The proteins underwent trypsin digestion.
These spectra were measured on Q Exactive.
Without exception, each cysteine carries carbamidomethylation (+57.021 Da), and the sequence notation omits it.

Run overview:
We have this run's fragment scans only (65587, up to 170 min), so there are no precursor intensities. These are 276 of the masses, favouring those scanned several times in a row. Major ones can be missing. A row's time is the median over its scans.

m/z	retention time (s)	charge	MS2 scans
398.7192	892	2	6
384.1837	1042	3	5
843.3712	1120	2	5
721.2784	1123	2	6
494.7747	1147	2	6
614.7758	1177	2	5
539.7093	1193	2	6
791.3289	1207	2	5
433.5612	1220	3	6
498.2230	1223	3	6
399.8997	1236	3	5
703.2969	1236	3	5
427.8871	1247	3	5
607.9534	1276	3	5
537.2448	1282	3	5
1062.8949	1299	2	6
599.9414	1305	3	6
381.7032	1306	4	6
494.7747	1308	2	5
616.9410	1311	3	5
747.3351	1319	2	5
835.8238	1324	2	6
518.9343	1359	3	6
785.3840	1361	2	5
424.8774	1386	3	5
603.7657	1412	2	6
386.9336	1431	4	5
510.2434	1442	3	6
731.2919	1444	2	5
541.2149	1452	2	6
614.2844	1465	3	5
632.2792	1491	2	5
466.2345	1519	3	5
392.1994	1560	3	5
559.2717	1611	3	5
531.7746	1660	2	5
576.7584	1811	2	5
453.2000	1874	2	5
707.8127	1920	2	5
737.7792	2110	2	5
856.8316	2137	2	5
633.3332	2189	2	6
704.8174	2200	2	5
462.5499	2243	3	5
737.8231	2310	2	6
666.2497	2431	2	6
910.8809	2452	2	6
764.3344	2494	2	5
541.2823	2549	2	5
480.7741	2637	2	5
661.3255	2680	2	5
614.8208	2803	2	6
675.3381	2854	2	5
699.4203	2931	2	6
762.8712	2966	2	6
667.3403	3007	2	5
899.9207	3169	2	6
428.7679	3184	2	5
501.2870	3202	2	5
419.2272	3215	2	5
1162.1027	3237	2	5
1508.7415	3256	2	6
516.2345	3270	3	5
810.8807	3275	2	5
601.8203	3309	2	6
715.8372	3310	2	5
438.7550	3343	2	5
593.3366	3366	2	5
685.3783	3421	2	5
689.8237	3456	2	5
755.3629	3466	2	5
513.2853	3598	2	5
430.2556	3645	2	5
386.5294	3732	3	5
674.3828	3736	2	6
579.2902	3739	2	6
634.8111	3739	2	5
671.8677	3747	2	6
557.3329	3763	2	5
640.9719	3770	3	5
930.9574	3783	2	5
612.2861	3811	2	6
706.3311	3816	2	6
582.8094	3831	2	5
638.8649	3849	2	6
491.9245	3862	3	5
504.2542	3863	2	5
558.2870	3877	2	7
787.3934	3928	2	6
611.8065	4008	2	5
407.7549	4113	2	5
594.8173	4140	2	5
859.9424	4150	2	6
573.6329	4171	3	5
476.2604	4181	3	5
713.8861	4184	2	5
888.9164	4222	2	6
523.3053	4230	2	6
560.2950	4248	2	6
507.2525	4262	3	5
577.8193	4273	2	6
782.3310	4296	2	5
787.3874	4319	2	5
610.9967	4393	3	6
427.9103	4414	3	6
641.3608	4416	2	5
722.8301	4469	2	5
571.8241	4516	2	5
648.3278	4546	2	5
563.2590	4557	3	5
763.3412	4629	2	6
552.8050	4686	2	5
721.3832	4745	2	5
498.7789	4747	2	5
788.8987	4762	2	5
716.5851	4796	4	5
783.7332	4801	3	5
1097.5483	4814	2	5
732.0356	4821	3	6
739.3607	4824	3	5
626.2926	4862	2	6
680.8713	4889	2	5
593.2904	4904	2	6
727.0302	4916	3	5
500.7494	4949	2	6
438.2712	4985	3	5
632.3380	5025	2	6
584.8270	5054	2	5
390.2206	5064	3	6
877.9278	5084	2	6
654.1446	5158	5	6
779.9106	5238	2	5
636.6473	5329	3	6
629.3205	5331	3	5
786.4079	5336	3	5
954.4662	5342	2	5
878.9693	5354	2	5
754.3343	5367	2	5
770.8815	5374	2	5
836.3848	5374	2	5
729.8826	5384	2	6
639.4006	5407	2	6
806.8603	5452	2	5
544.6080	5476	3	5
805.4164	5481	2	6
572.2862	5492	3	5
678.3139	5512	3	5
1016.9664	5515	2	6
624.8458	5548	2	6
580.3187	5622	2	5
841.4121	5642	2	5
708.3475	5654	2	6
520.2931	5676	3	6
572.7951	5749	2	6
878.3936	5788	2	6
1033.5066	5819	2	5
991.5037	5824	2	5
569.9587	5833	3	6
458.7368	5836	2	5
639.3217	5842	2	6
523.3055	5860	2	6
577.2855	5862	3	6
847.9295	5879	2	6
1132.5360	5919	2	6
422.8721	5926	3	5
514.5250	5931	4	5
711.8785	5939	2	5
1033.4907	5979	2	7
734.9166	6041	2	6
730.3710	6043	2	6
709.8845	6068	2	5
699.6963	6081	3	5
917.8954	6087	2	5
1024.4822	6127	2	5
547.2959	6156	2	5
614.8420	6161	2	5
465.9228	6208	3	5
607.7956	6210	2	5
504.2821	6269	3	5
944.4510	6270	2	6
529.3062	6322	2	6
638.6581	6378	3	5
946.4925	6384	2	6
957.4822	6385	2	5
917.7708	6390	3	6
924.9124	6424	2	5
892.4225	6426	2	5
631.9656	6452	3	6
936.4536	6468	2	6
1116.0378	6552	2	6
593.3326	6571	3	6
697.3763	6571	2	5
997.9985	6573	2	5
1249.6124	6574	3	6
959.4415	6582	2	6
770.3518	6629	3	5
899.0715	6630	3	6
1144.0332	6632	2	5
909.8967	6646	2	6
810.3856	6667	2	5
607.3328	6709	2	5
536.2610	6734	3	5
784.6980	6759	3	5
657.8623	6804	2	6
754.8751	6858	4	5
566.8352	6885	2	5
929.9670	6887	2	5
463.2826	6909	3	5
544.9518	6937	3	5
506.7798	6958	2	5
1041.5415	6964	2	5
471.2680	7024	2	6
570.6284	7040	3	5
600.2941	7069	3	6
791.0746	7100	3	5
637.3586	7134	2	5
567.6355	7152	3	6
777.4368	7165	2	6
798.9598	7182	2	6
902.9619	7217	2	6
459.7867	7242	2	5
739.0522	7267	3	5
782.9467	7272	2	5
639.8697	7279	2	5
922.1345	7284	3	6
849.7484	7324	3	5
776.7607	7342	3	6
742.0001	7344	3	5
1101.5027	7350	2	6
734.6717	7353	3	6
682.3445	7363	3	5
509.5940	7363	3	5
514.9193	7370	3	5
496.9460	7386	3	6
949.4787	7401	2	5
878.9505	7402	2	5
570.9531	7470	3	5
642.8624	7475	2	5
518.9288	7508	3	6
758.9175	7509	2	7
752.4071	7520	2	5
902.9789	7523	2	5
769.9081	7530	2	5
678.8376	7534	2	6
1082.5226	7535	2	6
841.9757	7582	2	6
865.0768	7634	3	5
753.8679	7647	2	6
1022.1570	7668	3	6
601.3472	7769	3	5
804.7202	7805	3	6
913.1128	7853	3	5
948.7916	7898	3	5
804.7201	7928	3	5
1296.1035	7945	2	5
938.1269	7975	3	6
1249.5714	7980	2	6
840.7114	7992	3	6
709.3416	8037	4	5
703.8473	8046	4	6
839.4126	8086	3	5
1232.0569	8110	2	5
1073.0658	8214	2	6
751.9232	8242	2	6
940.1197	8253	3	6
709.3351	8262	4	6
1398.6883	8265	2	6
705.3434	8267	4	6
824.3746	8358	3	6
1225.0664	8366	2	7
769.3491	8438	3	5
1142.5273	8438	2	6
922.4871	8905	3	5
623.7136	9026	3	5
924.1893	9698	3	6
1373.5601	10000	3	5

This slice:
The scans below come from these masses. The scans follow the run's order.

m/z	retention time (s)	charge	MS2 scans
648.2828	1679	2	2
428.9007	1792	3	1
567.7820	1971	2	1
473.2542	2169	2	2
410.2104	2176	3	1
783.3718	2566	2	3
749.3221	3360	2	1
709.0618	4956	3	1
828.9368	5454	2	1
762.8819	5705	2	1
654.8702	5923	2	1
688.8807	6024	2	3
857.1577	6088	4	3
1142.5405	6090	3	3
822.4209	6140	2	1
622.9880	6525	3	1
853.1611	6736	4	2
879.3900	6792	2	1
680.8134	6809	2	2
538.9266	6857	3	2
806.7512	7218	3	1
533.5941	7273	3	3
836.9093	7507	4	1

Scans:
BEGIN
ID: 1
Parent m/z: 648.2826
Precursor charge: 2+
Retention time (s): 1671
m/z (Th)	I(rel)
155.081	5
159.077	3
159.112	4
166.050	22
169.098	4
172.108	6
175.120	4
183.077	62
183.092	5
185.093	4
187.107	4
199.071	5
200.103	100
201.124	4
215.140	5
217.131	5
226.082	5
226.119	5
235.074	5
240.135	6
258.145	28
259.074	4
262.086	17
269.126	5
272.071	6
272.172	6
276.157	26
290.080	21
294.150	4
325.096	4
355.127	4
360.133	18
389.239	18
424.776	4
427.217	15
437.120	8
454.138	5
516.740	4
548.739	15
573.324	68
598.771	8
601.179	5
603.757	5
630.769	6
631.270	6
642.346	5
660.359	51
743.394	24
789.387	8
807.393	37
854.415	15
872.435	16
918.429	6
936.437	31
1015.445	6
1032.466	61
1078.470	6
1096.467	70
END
Putative peptide: AQCEM[Oxidation]SP[Oxidation]ALEK
Confidence in the match: 75%
Fragment ions: y2 276.157, y3 389.239, y5 573.324, y6 660.359, y7 807.393, y8 936.437, y9 1096.467, y9++ 548.739, b2 200.103, b3 360.133, y2-H2O 258.145, y6-H2O 642.346, y7-CH4SO 743.394, y7-H2O 789.387, y8-CH4SO 872.435, y8-H2O 918.429, y9-CH4SO 1032.466, y9-H2O 1078.470, y9-CH4SO++ 516.740, y10-H2O++ 603.757, b2-NH3 183.077, a2 172.108, int P[Oxidation]A 185.093, int M[Oxidation]S 235.074, int CE-CO 262.086, int CE-H2O 272.071, int CE 290.080, int P[Oxidation]ALE 427.217, int CEM[Oxidation] 437.120

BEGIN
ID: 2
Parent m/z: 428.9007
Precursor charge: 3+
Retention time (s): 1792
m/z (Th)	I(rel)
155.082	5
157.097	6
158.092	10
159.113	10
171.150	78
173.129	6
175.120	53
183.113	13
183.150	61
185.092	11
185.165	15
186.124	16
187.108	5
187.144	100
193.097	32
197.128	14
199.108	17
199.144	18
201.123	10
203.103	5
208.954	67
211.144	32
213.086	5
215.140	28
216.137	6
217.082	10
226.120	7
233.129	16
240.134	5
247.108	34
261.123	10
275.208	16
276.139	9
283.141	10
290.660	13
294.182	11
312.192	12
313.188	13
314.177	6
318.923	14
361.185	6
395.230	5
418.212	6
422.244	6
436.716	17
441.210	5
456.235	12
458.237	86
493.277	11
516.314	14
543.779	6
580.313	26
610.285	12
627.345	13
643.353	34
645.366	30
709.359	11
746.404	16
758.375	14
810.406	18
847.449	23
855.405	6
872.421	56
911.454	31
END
Putative peptide: VVTLNDGKPGER
Confidence in the match: 99%
Fragment ions: y1 175.120, y3 361.185, y4 458.237, y6 643.353, y7 758.375, y8 872.421, y8++ 436.716, y10++ 543.779, b2 199.144, y1-NH3 158.092, y4-NH3 441.210, y8-NH3 855.405, a2 171.150

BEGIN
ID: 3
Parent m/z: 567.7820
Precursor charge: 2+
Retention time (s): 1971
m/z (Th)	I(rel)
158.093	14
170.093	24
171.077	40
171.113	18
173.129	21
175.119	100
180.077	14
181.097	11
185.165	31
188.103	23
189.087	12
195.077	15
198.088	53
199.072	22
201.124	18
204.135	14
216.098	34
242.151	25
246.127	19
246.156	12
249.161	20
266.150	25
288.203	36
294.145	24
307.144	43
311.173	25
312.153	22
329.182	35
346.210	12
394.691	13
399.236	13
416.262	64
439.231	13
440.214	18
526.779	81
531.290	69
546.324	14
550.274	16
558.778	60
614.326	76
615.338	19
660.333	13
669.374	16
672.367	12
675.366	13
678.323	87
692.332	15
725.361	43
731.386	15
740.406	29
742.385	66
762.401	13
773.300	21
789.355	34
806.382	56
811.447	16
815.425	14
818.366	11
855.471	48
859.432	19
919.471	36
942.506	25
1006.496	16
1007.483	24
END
Putative peptide: QSLQM[Oxidation]DQIR
Confidence in the match: 99%
Fragment ions: y1 175.119, y2 288.203, y3 416.262, y4 531.290, y4++ 266.150, y5 678.323, y6 806.382, y7 919.471, y8 1006.496, b2 216.098, b3 329.182, y1-NH3 158.093, y3-NH3 399.236, y5-CH4SO 614.326, y6-CH4SO 742.385, y6-NH3 789.355, y6-H2O++ 394.691, y7-CH4SO 855.471, y8-CH4SO 942.506, b2-H2O 198.088, b2-NH3 199.072, b3-H2O 311.173, b3-NH3 312.153, b4-H2O 439.231, b4-NH3 440.214, a2 188.103, parent-H2O++ 558.778, int SL-CO 173.129, int SL 201.124, int LQ 242.151

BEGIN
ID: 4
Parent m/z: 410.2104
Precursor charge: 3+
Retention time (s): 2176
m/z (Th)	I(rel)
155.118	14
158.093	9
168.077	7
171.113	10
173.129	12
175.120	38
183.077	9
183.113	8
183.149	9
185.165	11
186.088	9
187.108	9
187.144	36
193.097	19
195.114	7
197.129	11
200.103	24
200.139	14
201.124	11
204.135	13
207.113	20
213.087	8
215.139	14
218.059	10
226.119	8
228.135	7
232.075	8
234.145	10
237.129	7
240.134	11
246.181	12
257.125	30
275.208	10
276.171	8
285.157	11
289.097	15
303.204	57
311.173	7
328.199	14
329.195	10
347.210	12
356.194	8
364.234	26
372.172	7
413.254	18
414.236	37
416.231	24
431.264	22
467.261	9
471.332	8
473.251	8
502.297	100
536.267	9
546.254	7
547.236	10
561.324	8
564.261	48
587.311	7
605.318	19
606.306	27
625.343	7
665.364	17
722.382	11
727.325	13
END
Putative peptide: KFACGYAQGVK
Confidence in the match: 99%
Fragment ions: y2 246.181, y3 303.204, y4 431.264, y5 502.297, y6 665.364, y7 722.382, b2 276.171, b3 347.210, b5 564.261, b6 727.325, y4-H2O 413.254, y4-NH3 414.236, b3-H2O 329.195, b5-H2O 546.254, b5-NH3 547.236, a5 536.267, int AQG 257.125, int QGV 285.157, int ACG 289.097, int AQGV 356.194

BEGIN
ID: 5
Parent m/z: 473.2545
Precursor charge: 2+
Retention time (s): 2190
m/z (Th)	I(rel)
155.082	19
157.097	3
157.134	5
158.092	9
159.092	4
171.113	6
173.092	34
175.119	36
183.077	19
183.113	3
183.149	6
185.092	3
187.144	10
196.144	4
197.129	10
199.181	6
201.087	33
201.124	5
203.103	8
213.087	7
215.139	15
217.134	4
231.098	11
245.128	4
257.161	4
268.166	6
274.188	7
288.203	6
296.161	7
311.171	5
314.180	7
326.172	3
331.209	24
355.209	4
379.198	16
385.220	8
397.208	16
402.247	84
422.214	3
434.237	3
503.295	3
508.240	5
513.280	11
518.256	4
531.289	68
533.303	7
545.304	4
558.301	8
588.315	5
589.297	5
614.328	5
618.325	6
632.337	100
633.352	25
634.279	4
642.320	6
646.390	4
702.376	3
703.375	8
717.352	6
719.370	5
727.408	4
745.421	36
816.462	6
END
Putative peptide: none found

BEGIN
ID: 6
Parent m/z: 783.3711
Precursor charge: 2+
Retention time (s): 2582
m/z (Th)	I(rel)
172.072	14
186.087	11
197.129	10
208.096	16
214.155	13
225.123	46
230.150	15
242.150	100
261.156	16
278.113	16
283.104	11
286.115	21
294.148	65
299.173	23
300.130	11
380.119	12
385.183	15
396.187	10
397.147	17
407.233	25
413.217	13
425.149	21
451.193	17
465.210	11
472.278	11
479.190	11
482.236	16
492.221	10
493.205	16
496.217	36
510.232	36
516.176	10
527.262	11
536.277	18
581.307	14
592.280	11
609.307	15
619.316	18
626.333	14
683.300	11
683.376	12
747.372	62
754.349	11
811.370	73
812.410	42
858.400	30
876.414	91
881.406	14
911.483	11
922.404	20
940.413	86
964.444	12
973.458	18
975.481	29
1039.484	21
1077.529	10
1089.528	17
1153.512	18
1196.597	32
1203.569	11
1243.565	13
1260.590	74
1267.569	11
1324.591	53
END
Putative peptide: LQGNNVEGAM[Oxidation]ELM[Oxidation]K
Confidence in the match: 99%
Fragment ions: y2 294.148, y3 407.233, y4 536.277, y6 754.349, y7 811.370, y8 940.413, y9 1039.484, y10 1153.512, y11 1267.569, y12 1324.591, b2 242.150, b3 299.173, b4 413.217, b5 527.262, b6 626.333, y2-CH4SO 230.150, y4-CH4SO 472.278, y5-CH4SO 619.316, y7-CH4SO 747.372, y8-CH4SO 876.414, y8-H2O 922.404, y9-CH4SO 975.481, y10-CH4SO 1089.528, y11-CH4SO 1203.569, y12-CH4SO 1260.590, b2-NH3 225.123, b4-NH3 396.187, b5-NH3 510.232, b6-NH3 609.307, a2 214.155, int GN 172.072, int QG 186.087, int GNN 286.115, int QGN 300.130, int GNNV 385.183

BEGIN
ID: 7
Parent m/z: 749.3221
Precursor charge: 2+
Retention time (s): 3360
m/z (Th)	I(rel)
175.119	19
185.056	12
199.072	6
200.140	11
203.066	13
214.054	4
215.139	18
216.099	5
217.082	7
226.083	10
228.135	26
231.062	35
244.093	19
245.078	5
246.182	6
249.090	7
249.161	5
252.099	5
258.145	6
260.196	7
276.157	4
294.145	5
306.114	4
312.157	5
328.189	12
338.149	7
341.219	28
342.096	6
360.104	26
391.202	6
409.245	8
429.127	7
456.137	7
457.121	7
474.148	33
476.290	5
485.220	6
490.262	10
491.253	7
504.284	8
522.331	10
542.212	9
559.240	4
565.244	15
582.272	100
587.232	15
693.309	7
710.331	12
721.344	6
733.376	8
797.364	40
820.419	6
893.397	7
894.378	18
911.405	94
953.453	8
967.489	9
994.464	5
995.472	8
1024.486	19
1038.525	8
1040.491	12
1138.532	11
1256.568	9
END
Putative peptide: DDENINSQPFM[Dioxidation]R
Confidence in the match: 90%
Fragment ions: y1 175.119, y2 338.149, y3 485.220, y4 582.272, y5 710.331, y6 797.364, y7 911.405, y8 1024.486, y9 1138.532, b2 231.062, b3 360.104, b4 474.148, b5 587.232, y4-NH3 565.244, y5-NH3 693.309, y7-H2O 893.397, y7-NH3 894.378, b3-H2O 342.096, b4-H2O 456.137, b4-NH3 457.121, a2 203.066, a5 559.240, int NI-CO 200.140, int SQ 216.099, int DE-CO 217.082, int EN-H2O 226.083, int NI 228.135, int EN 244.093, int DE 245.078

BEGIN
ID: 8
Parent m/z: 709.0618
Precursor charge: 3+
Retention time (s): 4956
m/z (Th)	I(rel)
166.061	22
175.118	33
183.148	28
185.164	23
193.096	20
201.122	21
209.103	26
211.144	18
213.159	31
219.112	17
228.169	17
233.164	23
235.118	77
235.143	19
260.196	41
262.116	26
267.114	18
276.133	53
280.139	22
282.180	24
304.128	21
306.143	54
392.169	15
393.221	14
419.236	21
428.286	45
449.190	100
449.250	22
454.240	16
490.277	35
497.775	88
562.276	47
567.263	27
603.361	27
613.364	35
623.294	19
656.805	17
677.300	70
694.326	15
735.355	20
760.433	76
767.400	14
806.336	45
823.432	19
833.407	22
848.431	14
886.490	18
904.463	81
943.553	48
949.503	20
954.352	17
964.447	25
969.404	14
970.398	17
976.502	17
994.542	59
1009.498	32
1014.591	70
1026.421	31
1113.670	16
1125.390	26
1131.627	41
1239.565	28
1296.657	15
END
Putative peptide: not identified

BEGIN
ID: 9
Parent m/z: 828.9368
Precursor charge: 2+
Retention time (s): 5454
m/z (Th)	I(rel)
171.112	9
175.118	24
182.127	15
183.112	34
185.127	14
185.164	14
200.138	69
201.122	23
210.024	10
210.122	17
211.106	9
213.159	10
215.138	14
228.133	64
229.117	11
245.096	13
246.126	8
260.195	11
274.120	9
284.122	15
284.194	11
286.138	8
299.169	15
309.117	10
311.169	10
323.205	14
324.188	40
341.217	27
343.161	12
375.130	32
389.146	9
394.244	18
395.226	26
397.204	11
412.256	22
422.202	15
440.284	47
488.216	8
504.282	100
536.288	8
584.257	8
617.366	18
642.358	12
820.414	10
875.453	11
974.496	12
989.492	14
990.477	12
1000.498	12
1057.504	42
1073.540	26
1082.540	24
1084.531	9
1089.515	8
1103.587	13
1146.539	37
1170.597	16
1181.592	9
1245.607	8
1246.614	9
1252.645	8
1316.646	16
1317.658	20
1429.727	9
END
Putative peptide: QVIAVGDGANDIPM[Oxidation]LK
Confidence in the match: 99%
Fragment ions: y2 260.195, y4 504.282, y5 617.366, y9 974.496, y10 1089.515, y11 1146.539, y12 1245.607, y13 1316.646, y14 1429.727, b2 228.133, b3 341.217, b4 412.256, y4-CH4SO 440.284, y11-CH4SO 1082.540, y13-CH4SO 1252.645, b2-H2O 210.122, b2-NH3 211.106, b3-H2O 323.205, b3-NH3 324.188, b4-H2O 394.244, b4-NH3 395.226, a2 200.138, parent-NH3++ 820.414, int AV 171.112, int IA 185.127, int VI-CO 185.164, int DI-CO 201.122, int VI 213.159, int DI 229.117, int PM[Oxidation] 245.096, int VIA 284.194, int NDI 343.161, y12 iso1 1246.614, y13 iso1 1317.658

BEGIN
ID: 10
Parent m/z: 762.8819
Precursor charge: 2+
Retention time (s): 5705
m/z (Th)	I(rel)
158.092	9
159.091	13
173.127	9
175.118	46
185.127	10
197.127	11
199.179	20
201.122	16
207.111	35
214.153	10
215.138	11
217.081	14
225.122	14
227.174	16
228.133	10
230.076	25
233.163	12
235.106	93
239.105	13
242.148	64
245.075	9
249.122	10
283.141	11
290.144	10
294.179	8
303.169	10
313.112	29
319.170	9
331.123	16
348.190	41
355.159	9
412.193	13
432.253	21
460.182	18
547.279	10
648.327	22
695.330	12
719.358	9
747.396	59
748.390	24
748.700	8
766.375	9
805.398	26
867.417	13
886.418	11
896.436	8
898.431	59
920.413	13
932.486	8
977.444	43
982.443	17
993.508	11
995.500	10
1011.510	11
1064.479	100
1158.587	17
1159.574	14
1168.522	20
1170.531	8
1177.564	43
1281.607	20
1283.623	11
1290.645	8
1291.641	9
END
Putative peptide: YALLSGDSSVLEDR
Confidence in the match: 99%
Fragment ions: y1 175.118, y2 290.144, y7 805.398, y9 977.444, y10 1064.479, y11 1177.564, y12 1290.645, b2 235.106, b3 348.190, y1-NH3 158.092, a2 207.111, y12 iso1 1291.641

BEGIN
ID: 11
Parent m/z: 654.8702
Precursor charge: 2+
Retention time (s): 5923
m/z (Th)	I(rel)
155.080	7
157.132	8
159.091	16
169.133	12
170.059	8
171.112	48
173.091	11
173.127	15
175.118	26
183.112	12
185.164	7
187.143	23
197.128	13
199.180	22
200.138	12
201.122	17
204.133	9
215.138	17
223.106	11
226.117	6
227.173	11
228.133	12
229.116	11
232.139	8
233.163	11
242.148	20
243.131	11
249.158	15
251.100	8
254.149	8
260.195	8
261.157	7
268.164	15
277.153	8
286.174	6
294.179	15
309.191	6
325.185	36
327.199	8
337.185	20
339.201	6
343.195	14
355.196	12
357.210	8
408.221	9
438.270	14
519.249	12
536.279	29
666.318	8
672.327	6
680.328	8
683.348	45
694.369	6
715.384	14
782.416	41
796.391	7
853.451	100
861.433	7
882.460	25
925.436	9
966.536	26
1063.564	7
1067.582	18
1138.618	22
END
Putative peptide: AVATIAVFPYTR
Confidence in the match: 99%
Fragment ions: y1 175.118, y4 536.279, y5 683.348, y6 782.416, y7 853.451, y8 966.536, y9 1067.582, y10 1138.618, b2 171.112, b3 242.148, b4 343.195, y4-NH3 519.249, y5-NH3 666.318, b4-H2O 325.185, b5-H2O 438.270, int AT-H2O 155.080, int AT 173.091, int TI-CO 187.143, int TI-H2O 197.128, int TI 215.138, int ATI-H2O 268.164, int ATI 286.174, int ATIA 357.210

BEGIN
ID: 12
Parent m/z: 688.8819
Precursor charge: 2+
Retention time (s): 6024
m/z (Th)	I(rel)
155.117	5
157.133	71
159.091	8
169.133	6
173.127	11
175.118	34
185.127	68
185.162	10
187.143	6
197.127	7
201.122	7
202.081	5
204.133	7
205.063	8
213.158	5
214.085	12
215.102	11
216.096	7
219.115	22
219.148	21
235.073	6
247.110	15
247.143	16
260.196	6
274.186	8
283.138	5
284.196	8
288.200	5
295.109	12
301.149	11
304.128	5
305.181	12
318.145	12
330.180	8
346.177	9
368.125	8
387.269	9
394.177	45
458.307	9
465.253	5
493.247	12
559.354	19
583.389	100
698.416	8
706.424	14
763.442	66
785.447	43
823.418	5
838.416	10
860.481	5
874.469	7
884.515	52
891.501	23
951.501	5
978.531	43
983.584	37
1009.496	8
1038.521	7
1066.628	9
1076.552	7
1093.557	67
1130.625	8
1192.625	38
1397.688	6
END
Putative peptide: no confident match

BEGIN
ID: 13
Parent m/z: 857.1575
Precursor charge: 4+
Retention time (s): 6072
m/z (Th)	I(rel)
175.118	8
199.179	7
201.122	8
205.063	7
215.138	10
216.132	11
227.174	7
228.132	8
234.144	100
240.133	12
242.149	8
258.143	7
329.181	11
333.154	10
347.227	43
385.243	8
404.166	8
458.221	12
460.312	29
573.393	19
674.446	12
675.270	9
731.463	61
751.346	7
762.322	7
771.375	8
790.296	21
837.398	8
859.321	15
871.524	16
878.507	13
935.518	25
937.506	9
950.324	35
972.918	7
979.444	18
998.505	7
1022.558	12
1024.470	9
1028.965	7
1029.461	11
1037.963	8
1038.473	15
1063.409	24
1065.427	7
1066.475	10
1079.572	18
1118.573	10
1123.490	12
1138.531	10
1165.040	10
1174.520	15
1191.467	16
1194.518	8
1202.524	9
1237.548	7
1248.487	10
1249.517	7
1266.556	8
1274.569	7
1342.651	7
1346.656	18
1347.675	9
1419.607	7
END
Putative peptide: KEAESCDCLQGFQISHSLGGGTGAGM[Oxidation]GTLLISK
Confidence in the match: 90%
Fragment ions: y2 234.144, y3 347.227, y4 460.312, y5 573.393, y6 674.446, y7 731.463, y8 878.507, y9 935.518, b2 258.143, b3 329.181, b4 458.221, b25++ 1274.569, y2-H2O 216.132, y9-CH4SO 871.524, b2-H2O 240.133, b24-NH3++ 1237.548, int LL-CO 199.179, int IS 201.122, int GM[Oxidation] 205.063, int TL 215.138, int LL 227.174, int LGG 228.132, int LQ 242.149, int QGF 333.154, int GTLL 385.243

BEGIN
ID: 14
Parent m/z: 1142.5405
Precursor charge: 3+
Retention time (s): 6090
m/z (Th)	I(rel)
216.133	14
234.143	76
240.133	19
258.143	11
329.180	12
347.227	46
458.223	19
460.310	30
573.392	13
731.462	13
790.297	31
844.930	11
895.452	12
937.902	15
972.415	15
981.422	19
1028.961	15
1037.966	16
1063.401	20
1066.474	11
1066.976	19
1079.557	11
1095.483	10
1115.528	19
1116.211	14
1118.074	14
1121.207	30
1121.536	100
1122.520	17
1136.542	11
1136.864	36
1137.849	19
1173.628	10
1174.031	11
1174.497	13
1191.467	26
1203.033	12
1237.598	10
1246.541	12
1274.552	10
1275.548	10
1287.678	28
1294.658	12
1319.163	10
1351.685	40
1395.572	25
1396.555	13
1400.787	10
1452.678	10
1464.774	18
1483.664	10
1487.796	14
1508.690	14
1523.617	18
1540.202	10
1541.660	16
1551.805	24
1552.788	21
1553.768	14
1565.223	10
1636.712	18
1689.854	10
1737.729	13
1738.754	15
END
Same neutral mass as scan 13, at another charge and at about the same time. Shared peaks include scan 13's b3, b4, b25++, y2, y3, y4, y5 and y7.
Putative peptide: KEAESCDCLQGFQISHSLGGGTGAGM[Oxidation]GTLLISK
Confidence in the match: 90%
Fragment ions: y2 234.143, y3 347.227, y4 460.310, y5 573.392, y7 731.462, b2 258.143, b3 329.180, b4 458.223, b25++ 1274.552, b29++ 1483.664, b30++ 1540.202, y2-H2O 216.133, y26-H2O++ 1294.658, b2-H2O 240.133, parent-CH4SO+++ 1121.207, parent-H2O+++ 1136.542, parent-NH3+++ 1136.864, parent-CH4SO+++ iso1 1121.536

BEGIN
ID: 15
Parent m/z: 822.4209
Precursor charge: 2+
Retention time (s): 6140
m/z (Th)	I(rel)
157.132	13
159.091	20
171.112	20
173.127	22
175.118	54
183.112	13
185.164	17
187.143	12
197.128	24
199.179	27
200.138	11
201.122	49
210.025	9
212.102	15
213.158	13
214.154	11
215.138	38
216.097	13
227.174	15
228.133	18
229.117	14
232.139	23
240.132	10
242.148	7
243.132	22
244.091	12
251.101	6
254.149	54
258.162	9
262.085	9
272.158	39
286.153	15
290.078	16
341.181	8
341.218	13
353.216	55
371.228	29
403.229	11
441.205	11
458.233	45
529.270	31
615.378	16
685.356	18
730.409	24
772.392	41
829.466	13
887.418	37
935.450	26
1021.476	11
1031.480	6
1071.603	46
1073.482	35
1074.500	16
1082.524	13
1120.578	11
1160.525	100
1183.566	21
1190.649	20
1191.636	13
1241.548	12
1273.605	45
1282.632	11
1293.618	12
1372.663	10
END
Putative peptide: GITVISWDSGVAPEGR
Confidence in the match: 99%
Fragment ions: y1 175.118, y2 232.139, y4 458.233, y5 529.270, y7 685.356, y8 772.392, y9 887.418, y10 1073.482, y11 1160.525, y12 1273.605, y13 1372.663, b2 171.112, b3 272.158, b4 371.228, y4-NH3 441.205, b3-H2O 254.149, b4-H2O 353.216, int TV-CO 173.127, int TV-H2O 183.112, int VI-CO 185.164, int IT-CO 187.143, int IT-H2O 197.128, int TV 201.122, int VI 213.158, int IT 215.138, int GVA 228.133, imm(W) 159.091

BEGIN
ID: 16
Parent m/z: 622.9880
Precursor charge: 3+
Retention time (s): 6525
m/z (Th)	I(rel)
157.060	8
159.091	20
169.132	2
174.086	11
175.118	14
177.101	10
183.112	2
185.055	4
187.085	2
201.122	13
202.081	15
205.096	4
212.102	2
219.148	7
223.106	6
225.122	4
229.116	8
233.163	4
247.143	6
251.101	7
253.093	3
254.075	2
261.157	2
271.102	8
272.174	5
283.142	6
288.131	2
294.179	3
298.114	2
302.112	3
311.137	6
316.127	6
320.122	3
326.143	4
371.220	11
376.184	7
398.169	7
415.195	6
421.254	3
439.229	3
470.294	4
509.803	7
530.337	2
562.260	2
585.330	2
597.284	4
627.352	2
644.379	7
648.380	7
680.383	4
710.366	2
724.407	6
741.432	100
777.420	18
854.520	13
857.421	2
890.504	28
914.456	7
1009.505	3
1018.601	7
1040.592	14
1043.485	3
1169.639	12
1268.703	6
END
Putative peptide: NSSYFVEWIPNNVKVA
Confidence in the match: 99%
Fragment ions: y5 530.337, y6 644.379, y7 741.432, y7++ 371.220, y8 854.520, y9 1040.592, y10 1169.639, y10++ 585.330, y11 1268.703, b2 202.081, y6-NH3 627.352, y7-NH3 724.407, b2-NH3 185.055, b3-H2O 271.102, a2 174.086, imm(W) 159.091

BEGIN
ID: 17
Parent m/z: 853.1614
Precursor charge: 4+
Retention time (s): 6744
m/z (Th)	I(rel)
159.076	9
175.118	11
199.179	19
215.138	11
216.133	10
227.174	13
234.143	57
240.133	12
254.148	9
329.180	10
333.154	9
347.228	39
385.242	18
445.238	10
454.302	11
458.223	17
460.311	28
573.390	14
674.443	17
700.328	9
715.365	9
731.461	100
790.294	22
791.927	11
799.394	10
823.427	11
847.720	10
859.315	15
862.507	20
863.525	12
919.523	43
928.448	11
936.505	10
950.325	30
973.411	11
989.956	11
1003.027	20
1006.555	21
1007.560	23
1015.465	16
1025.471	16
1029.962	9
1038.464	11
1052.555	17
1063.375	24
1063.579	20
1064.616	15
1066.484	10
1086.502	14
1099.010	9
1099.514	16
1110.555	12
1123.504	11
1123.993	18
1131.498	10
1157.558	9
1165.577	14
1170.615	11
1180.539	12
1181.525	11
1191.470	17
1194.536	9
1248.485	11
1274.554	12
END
Compared with scan 14, this peptide measures about 15.98 Da lighter. The peaks in common include scan 14's b3, b4, b25++, y2, y3, y4, y5 and y7.
Putative peptide: KEAESCDCLQGFQISHSLGGGTGAGMGTLLISK
Confidence in the match: 90%
Fragment ions: y2 234.143, y3 347.228, y4 460.311, y5 573.390, y6 674.443, y7 731.461, y8 862.507, y9 919.523, b3 329.180, b4 458.223, b21++ 1131.498, b25++ 1274.554, y2-H2O 216.133, b2-H2O 240.133, int QGF 333.154, int GTLL 385.242

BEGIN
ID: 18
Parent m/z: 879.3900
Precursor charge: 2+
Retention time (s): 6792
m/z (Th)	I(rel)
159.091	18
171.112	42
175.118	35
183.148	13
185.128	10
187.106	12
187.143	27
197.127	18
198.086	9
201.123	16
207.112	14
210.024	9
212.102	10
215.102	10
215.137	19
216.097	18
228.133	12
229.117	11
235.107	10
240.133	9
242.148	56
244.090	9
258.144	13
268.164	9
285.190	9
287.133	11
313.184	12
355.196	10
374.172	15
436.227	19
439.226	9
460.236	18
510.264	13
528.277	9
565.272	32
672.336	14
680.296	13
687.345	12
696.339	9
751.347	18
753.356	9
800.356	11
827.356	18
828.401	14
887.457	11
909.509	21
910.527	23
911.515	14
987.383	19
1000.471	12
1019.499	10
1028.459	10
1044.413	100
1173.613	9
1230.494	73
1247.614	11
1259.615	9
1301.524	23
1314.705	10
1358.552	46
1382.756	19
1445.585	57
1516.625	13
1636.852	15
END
Putative peptide: LSQAGAWGCFDEFNR
Confidence in the match: 99%
Fragment ions: y1 175.118, y3 436.227, y4 565.272, y5 680.296, y6 827.356, y7 987.383, y8 1044.413, y9 1230.494, y10 1301.524, y11 1358.552, b2 201.123, b6 528.277, b5-H2O 439.226, b6-H2O 510.264, b7-H2O 696.339, b8-H2O 753.356, int SQA 287.133, imm(W) 159.091

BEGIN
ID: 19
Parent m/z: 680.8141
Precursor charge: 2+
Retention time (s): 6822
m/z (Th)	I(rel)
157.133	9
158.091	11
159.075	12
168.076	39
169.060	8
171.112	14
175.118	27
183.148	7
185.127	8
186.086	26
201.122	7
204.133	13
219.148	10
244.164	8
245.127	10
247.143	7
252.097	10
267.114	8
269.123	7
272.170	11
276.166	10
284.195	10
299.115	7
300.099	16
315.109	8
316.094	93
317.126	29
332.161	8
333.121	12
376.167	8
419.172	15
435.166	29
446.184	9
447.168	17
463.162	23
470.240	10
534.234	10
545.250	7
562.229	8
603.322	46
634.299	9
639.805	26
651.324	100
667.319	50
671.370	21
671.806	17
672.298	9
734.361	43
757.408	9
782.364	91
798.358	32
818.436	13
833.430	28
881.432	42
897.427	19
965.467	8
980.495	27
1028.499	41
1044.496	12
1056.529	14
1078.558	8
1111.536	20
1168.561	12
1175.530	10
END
Putative peptide: no peptide assigned

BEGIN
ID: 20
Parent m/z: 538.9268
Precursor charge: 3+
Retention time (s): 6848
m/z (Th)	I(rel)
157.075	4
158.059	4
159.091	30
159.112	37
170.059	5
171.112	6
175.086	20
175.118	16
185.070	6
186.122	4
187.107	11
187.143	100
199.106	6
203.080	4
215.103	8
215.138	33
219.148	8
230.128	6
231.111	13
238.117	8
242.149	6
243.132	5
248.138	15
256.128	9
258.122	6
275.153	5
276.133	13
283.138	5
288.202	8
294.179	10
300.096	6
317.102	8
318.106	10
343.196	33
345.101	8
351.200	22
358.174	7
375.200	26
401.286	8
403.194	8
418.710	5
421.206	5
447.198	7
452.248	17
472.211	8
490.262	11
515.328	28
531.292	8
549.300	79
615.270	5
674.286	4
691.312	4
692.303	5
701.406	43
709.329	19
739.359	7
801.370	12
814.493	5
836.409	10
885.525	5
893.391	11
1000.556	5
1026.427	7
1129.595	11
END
Putative peptide: TIQFVDW[Oxidation]CPTGFK
Confidence in the match: 75%
Fragment ions: y2 294.179, y3 351.200, y4 452.248, y5 549.300, y5++ 275.153, y6 709.329, y8 1026.427, b2 215.138, b3 343.196, b4 490.262, y5-H2O 531.292, y6-H2O 691.312, y6-NH3 692.303, y7-H2O 893.391, y7-H2O++ 447.198, a2 187.143, int PT-CO 171.112, int VD-CO 187.107, int PT 199.106, int VD 215.103, int PTG-H2O 238.117, int IQ 242.149, int QF-CO 248.138, int PTG 256.128, int QF 276.133, int DW[Oxidation] 318.106, int QFV 375.200, int PTGF 403.194, imm(W) 159.091

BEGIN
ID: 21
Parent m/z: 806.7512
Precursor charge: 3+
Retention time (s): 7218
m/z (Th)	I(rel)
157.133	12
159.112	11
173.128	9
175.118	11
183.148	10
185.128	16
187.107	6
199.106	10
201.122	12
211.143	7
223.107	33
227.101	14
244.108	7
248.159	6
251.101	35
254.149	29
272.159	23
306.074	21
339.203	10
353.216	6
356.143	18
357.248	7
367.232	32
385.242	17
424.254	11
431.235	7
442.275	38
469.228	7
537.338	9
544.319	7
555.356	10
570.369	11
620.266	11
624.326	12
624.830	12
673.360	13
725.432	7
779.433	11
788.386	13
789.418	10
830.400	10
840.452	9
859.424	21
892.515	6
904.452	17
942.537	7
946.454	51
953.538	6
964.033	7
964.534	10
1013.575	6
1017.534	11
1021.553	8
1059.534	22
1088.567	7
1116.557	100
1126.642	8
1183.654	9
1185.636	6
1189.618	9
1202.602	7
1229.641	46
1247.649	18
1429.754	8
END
Putative peptide: no reliable match

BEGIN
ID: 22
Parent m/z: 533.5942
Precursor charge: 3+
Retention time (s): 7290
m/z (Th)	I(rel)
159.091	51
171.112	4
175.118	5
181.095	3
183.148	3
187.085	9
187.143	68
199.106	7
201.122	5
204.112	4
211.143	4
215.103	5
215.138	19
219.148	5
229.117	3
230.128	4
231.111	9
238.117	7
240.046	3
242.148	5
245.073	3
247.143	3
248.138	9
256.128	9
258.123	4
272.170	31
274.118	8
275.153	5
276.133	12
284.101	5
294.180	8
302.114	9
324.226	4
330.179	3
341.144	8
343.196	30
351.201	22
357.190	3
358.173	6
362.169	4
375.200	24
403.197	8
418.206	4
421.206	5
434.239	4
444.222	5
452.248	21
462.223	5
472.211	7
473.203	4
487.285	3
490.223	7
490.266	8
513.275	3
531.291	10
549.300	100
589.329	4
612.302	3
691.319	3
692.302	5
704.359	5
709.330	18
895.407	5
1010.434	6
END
Putative peptide: TIQFVDWCPTGFK
Confidence in the match: 99%
Fragment ions: y2 294.180, y3 351.201, y4 452.248, y5 549.300, y5++ 275.153, y6 709.330, y7 895.407, y8 1010.434, b2 215.138, b3 343.196, b4 490.266, b5 589.329, b6 704.359, y4-H2O 434.239, y5-H2O 531.291, y6-H2O 691.319, y6-NH3 692.302, a2 187.143, int PT-CO 171.112, int PT-H2O 181.095, int PT 199.106, int VD 215.103, int FV-CO 219.148, int PTG-H2O 238.117, int IQ 242.148, int FV 247.143, int QF-CO 248.138, int PTG 256.128, int DW-CO 274.118, int QF 276.133, int DW 302.114, int FVD 362.169, int QFV 375.200, int PTGF 403.197, int QFVD 490.223, imm(W) 159.091

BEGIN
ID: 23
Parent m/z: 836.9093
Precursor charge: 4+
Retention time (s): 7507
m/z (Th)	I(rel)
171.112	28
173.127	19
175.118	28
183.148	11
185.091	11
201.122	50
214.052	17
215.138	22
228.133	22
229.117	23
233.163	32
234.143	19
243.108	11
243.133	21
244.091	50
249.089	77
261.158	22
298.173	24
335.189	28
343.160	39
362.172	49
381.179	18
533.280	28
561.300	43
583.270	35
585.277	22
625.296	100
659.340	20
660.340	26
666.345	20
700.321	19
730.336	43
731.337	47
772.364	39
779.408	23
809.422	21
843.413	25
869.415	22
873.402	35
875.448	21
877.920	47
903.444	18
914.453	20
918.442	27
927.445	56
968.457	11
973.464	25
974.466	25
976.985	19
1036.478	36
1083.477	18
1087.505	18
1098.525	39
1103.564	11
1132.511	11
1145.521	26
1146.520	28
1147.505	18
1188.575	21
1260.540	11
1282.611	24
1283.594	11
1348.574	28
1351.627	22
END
Putative peptide: TM[Oxidation]LPLSPTGIEAEGDEIFLMTSKDGSFGVER isolated at M+1
Confidence in the match: 55%
Fragment ions: y1 175.118, b2 249.089, b3 362.172, b6 659.340, b9 914.453, y11-NH3++ 583.270, b2-CH4SO 185.091, b3-CH4SO 298.173, b6 iso1 660.340

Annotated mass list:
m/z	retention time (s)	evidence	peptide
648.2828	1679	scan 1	AQCEM[Oxidation]SP[Oxidation]ALEK (uncertain)
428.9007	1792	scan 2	VVTLNDGKPGER
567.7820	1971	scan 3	QSLQM[Oxidation]DQIR
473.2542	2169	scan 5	unlabelled
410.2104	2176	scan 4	KFACGYAQGVK
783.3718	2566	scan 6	LQGNNVEGAM[Oxidation]ELM[Oxidation]K
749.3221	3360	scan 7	DDENINSQPFM[Dioxidation]R
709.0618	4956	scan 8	unlabelled
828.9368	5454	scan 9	QVIAVGDGANDIPM[Oxidation]LK
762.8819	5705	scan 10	YALLSGDSSVLEDR
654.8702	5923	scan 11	AVATIAVFPYTR
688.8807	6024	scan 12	unlabelled
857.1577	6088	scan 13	KEAESCDCLQGFQISHSLGGGTGAGM[Oxidation]GTLLISK
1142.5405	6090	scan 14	KEAESCDCLQGFQISHSLGGGTGAGM[Oxidation]GTLLISK
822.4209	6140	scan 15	GITVISWDSGVAPEGR
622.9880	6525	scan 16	NSSYFVEWIPNNVKVA
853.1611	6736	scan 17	KEAESCDCLQGFQISHSLGGGTGAGMGTLLISK
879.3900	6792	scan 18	LSQAGAWGCFDEFNR
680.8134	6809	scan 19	unlabelled
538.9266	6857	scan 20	TIQFVDW[Oxidation]CPTGFK (uncertain)
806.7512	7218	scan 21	unlabelled
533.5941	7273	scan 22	TIQFVDWCPTGFK
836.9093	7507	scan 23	TM[Oxidation]LPLSPTGIEAEGDEIFLMTSKDGSFGVER isolated at M+1 (uncertain)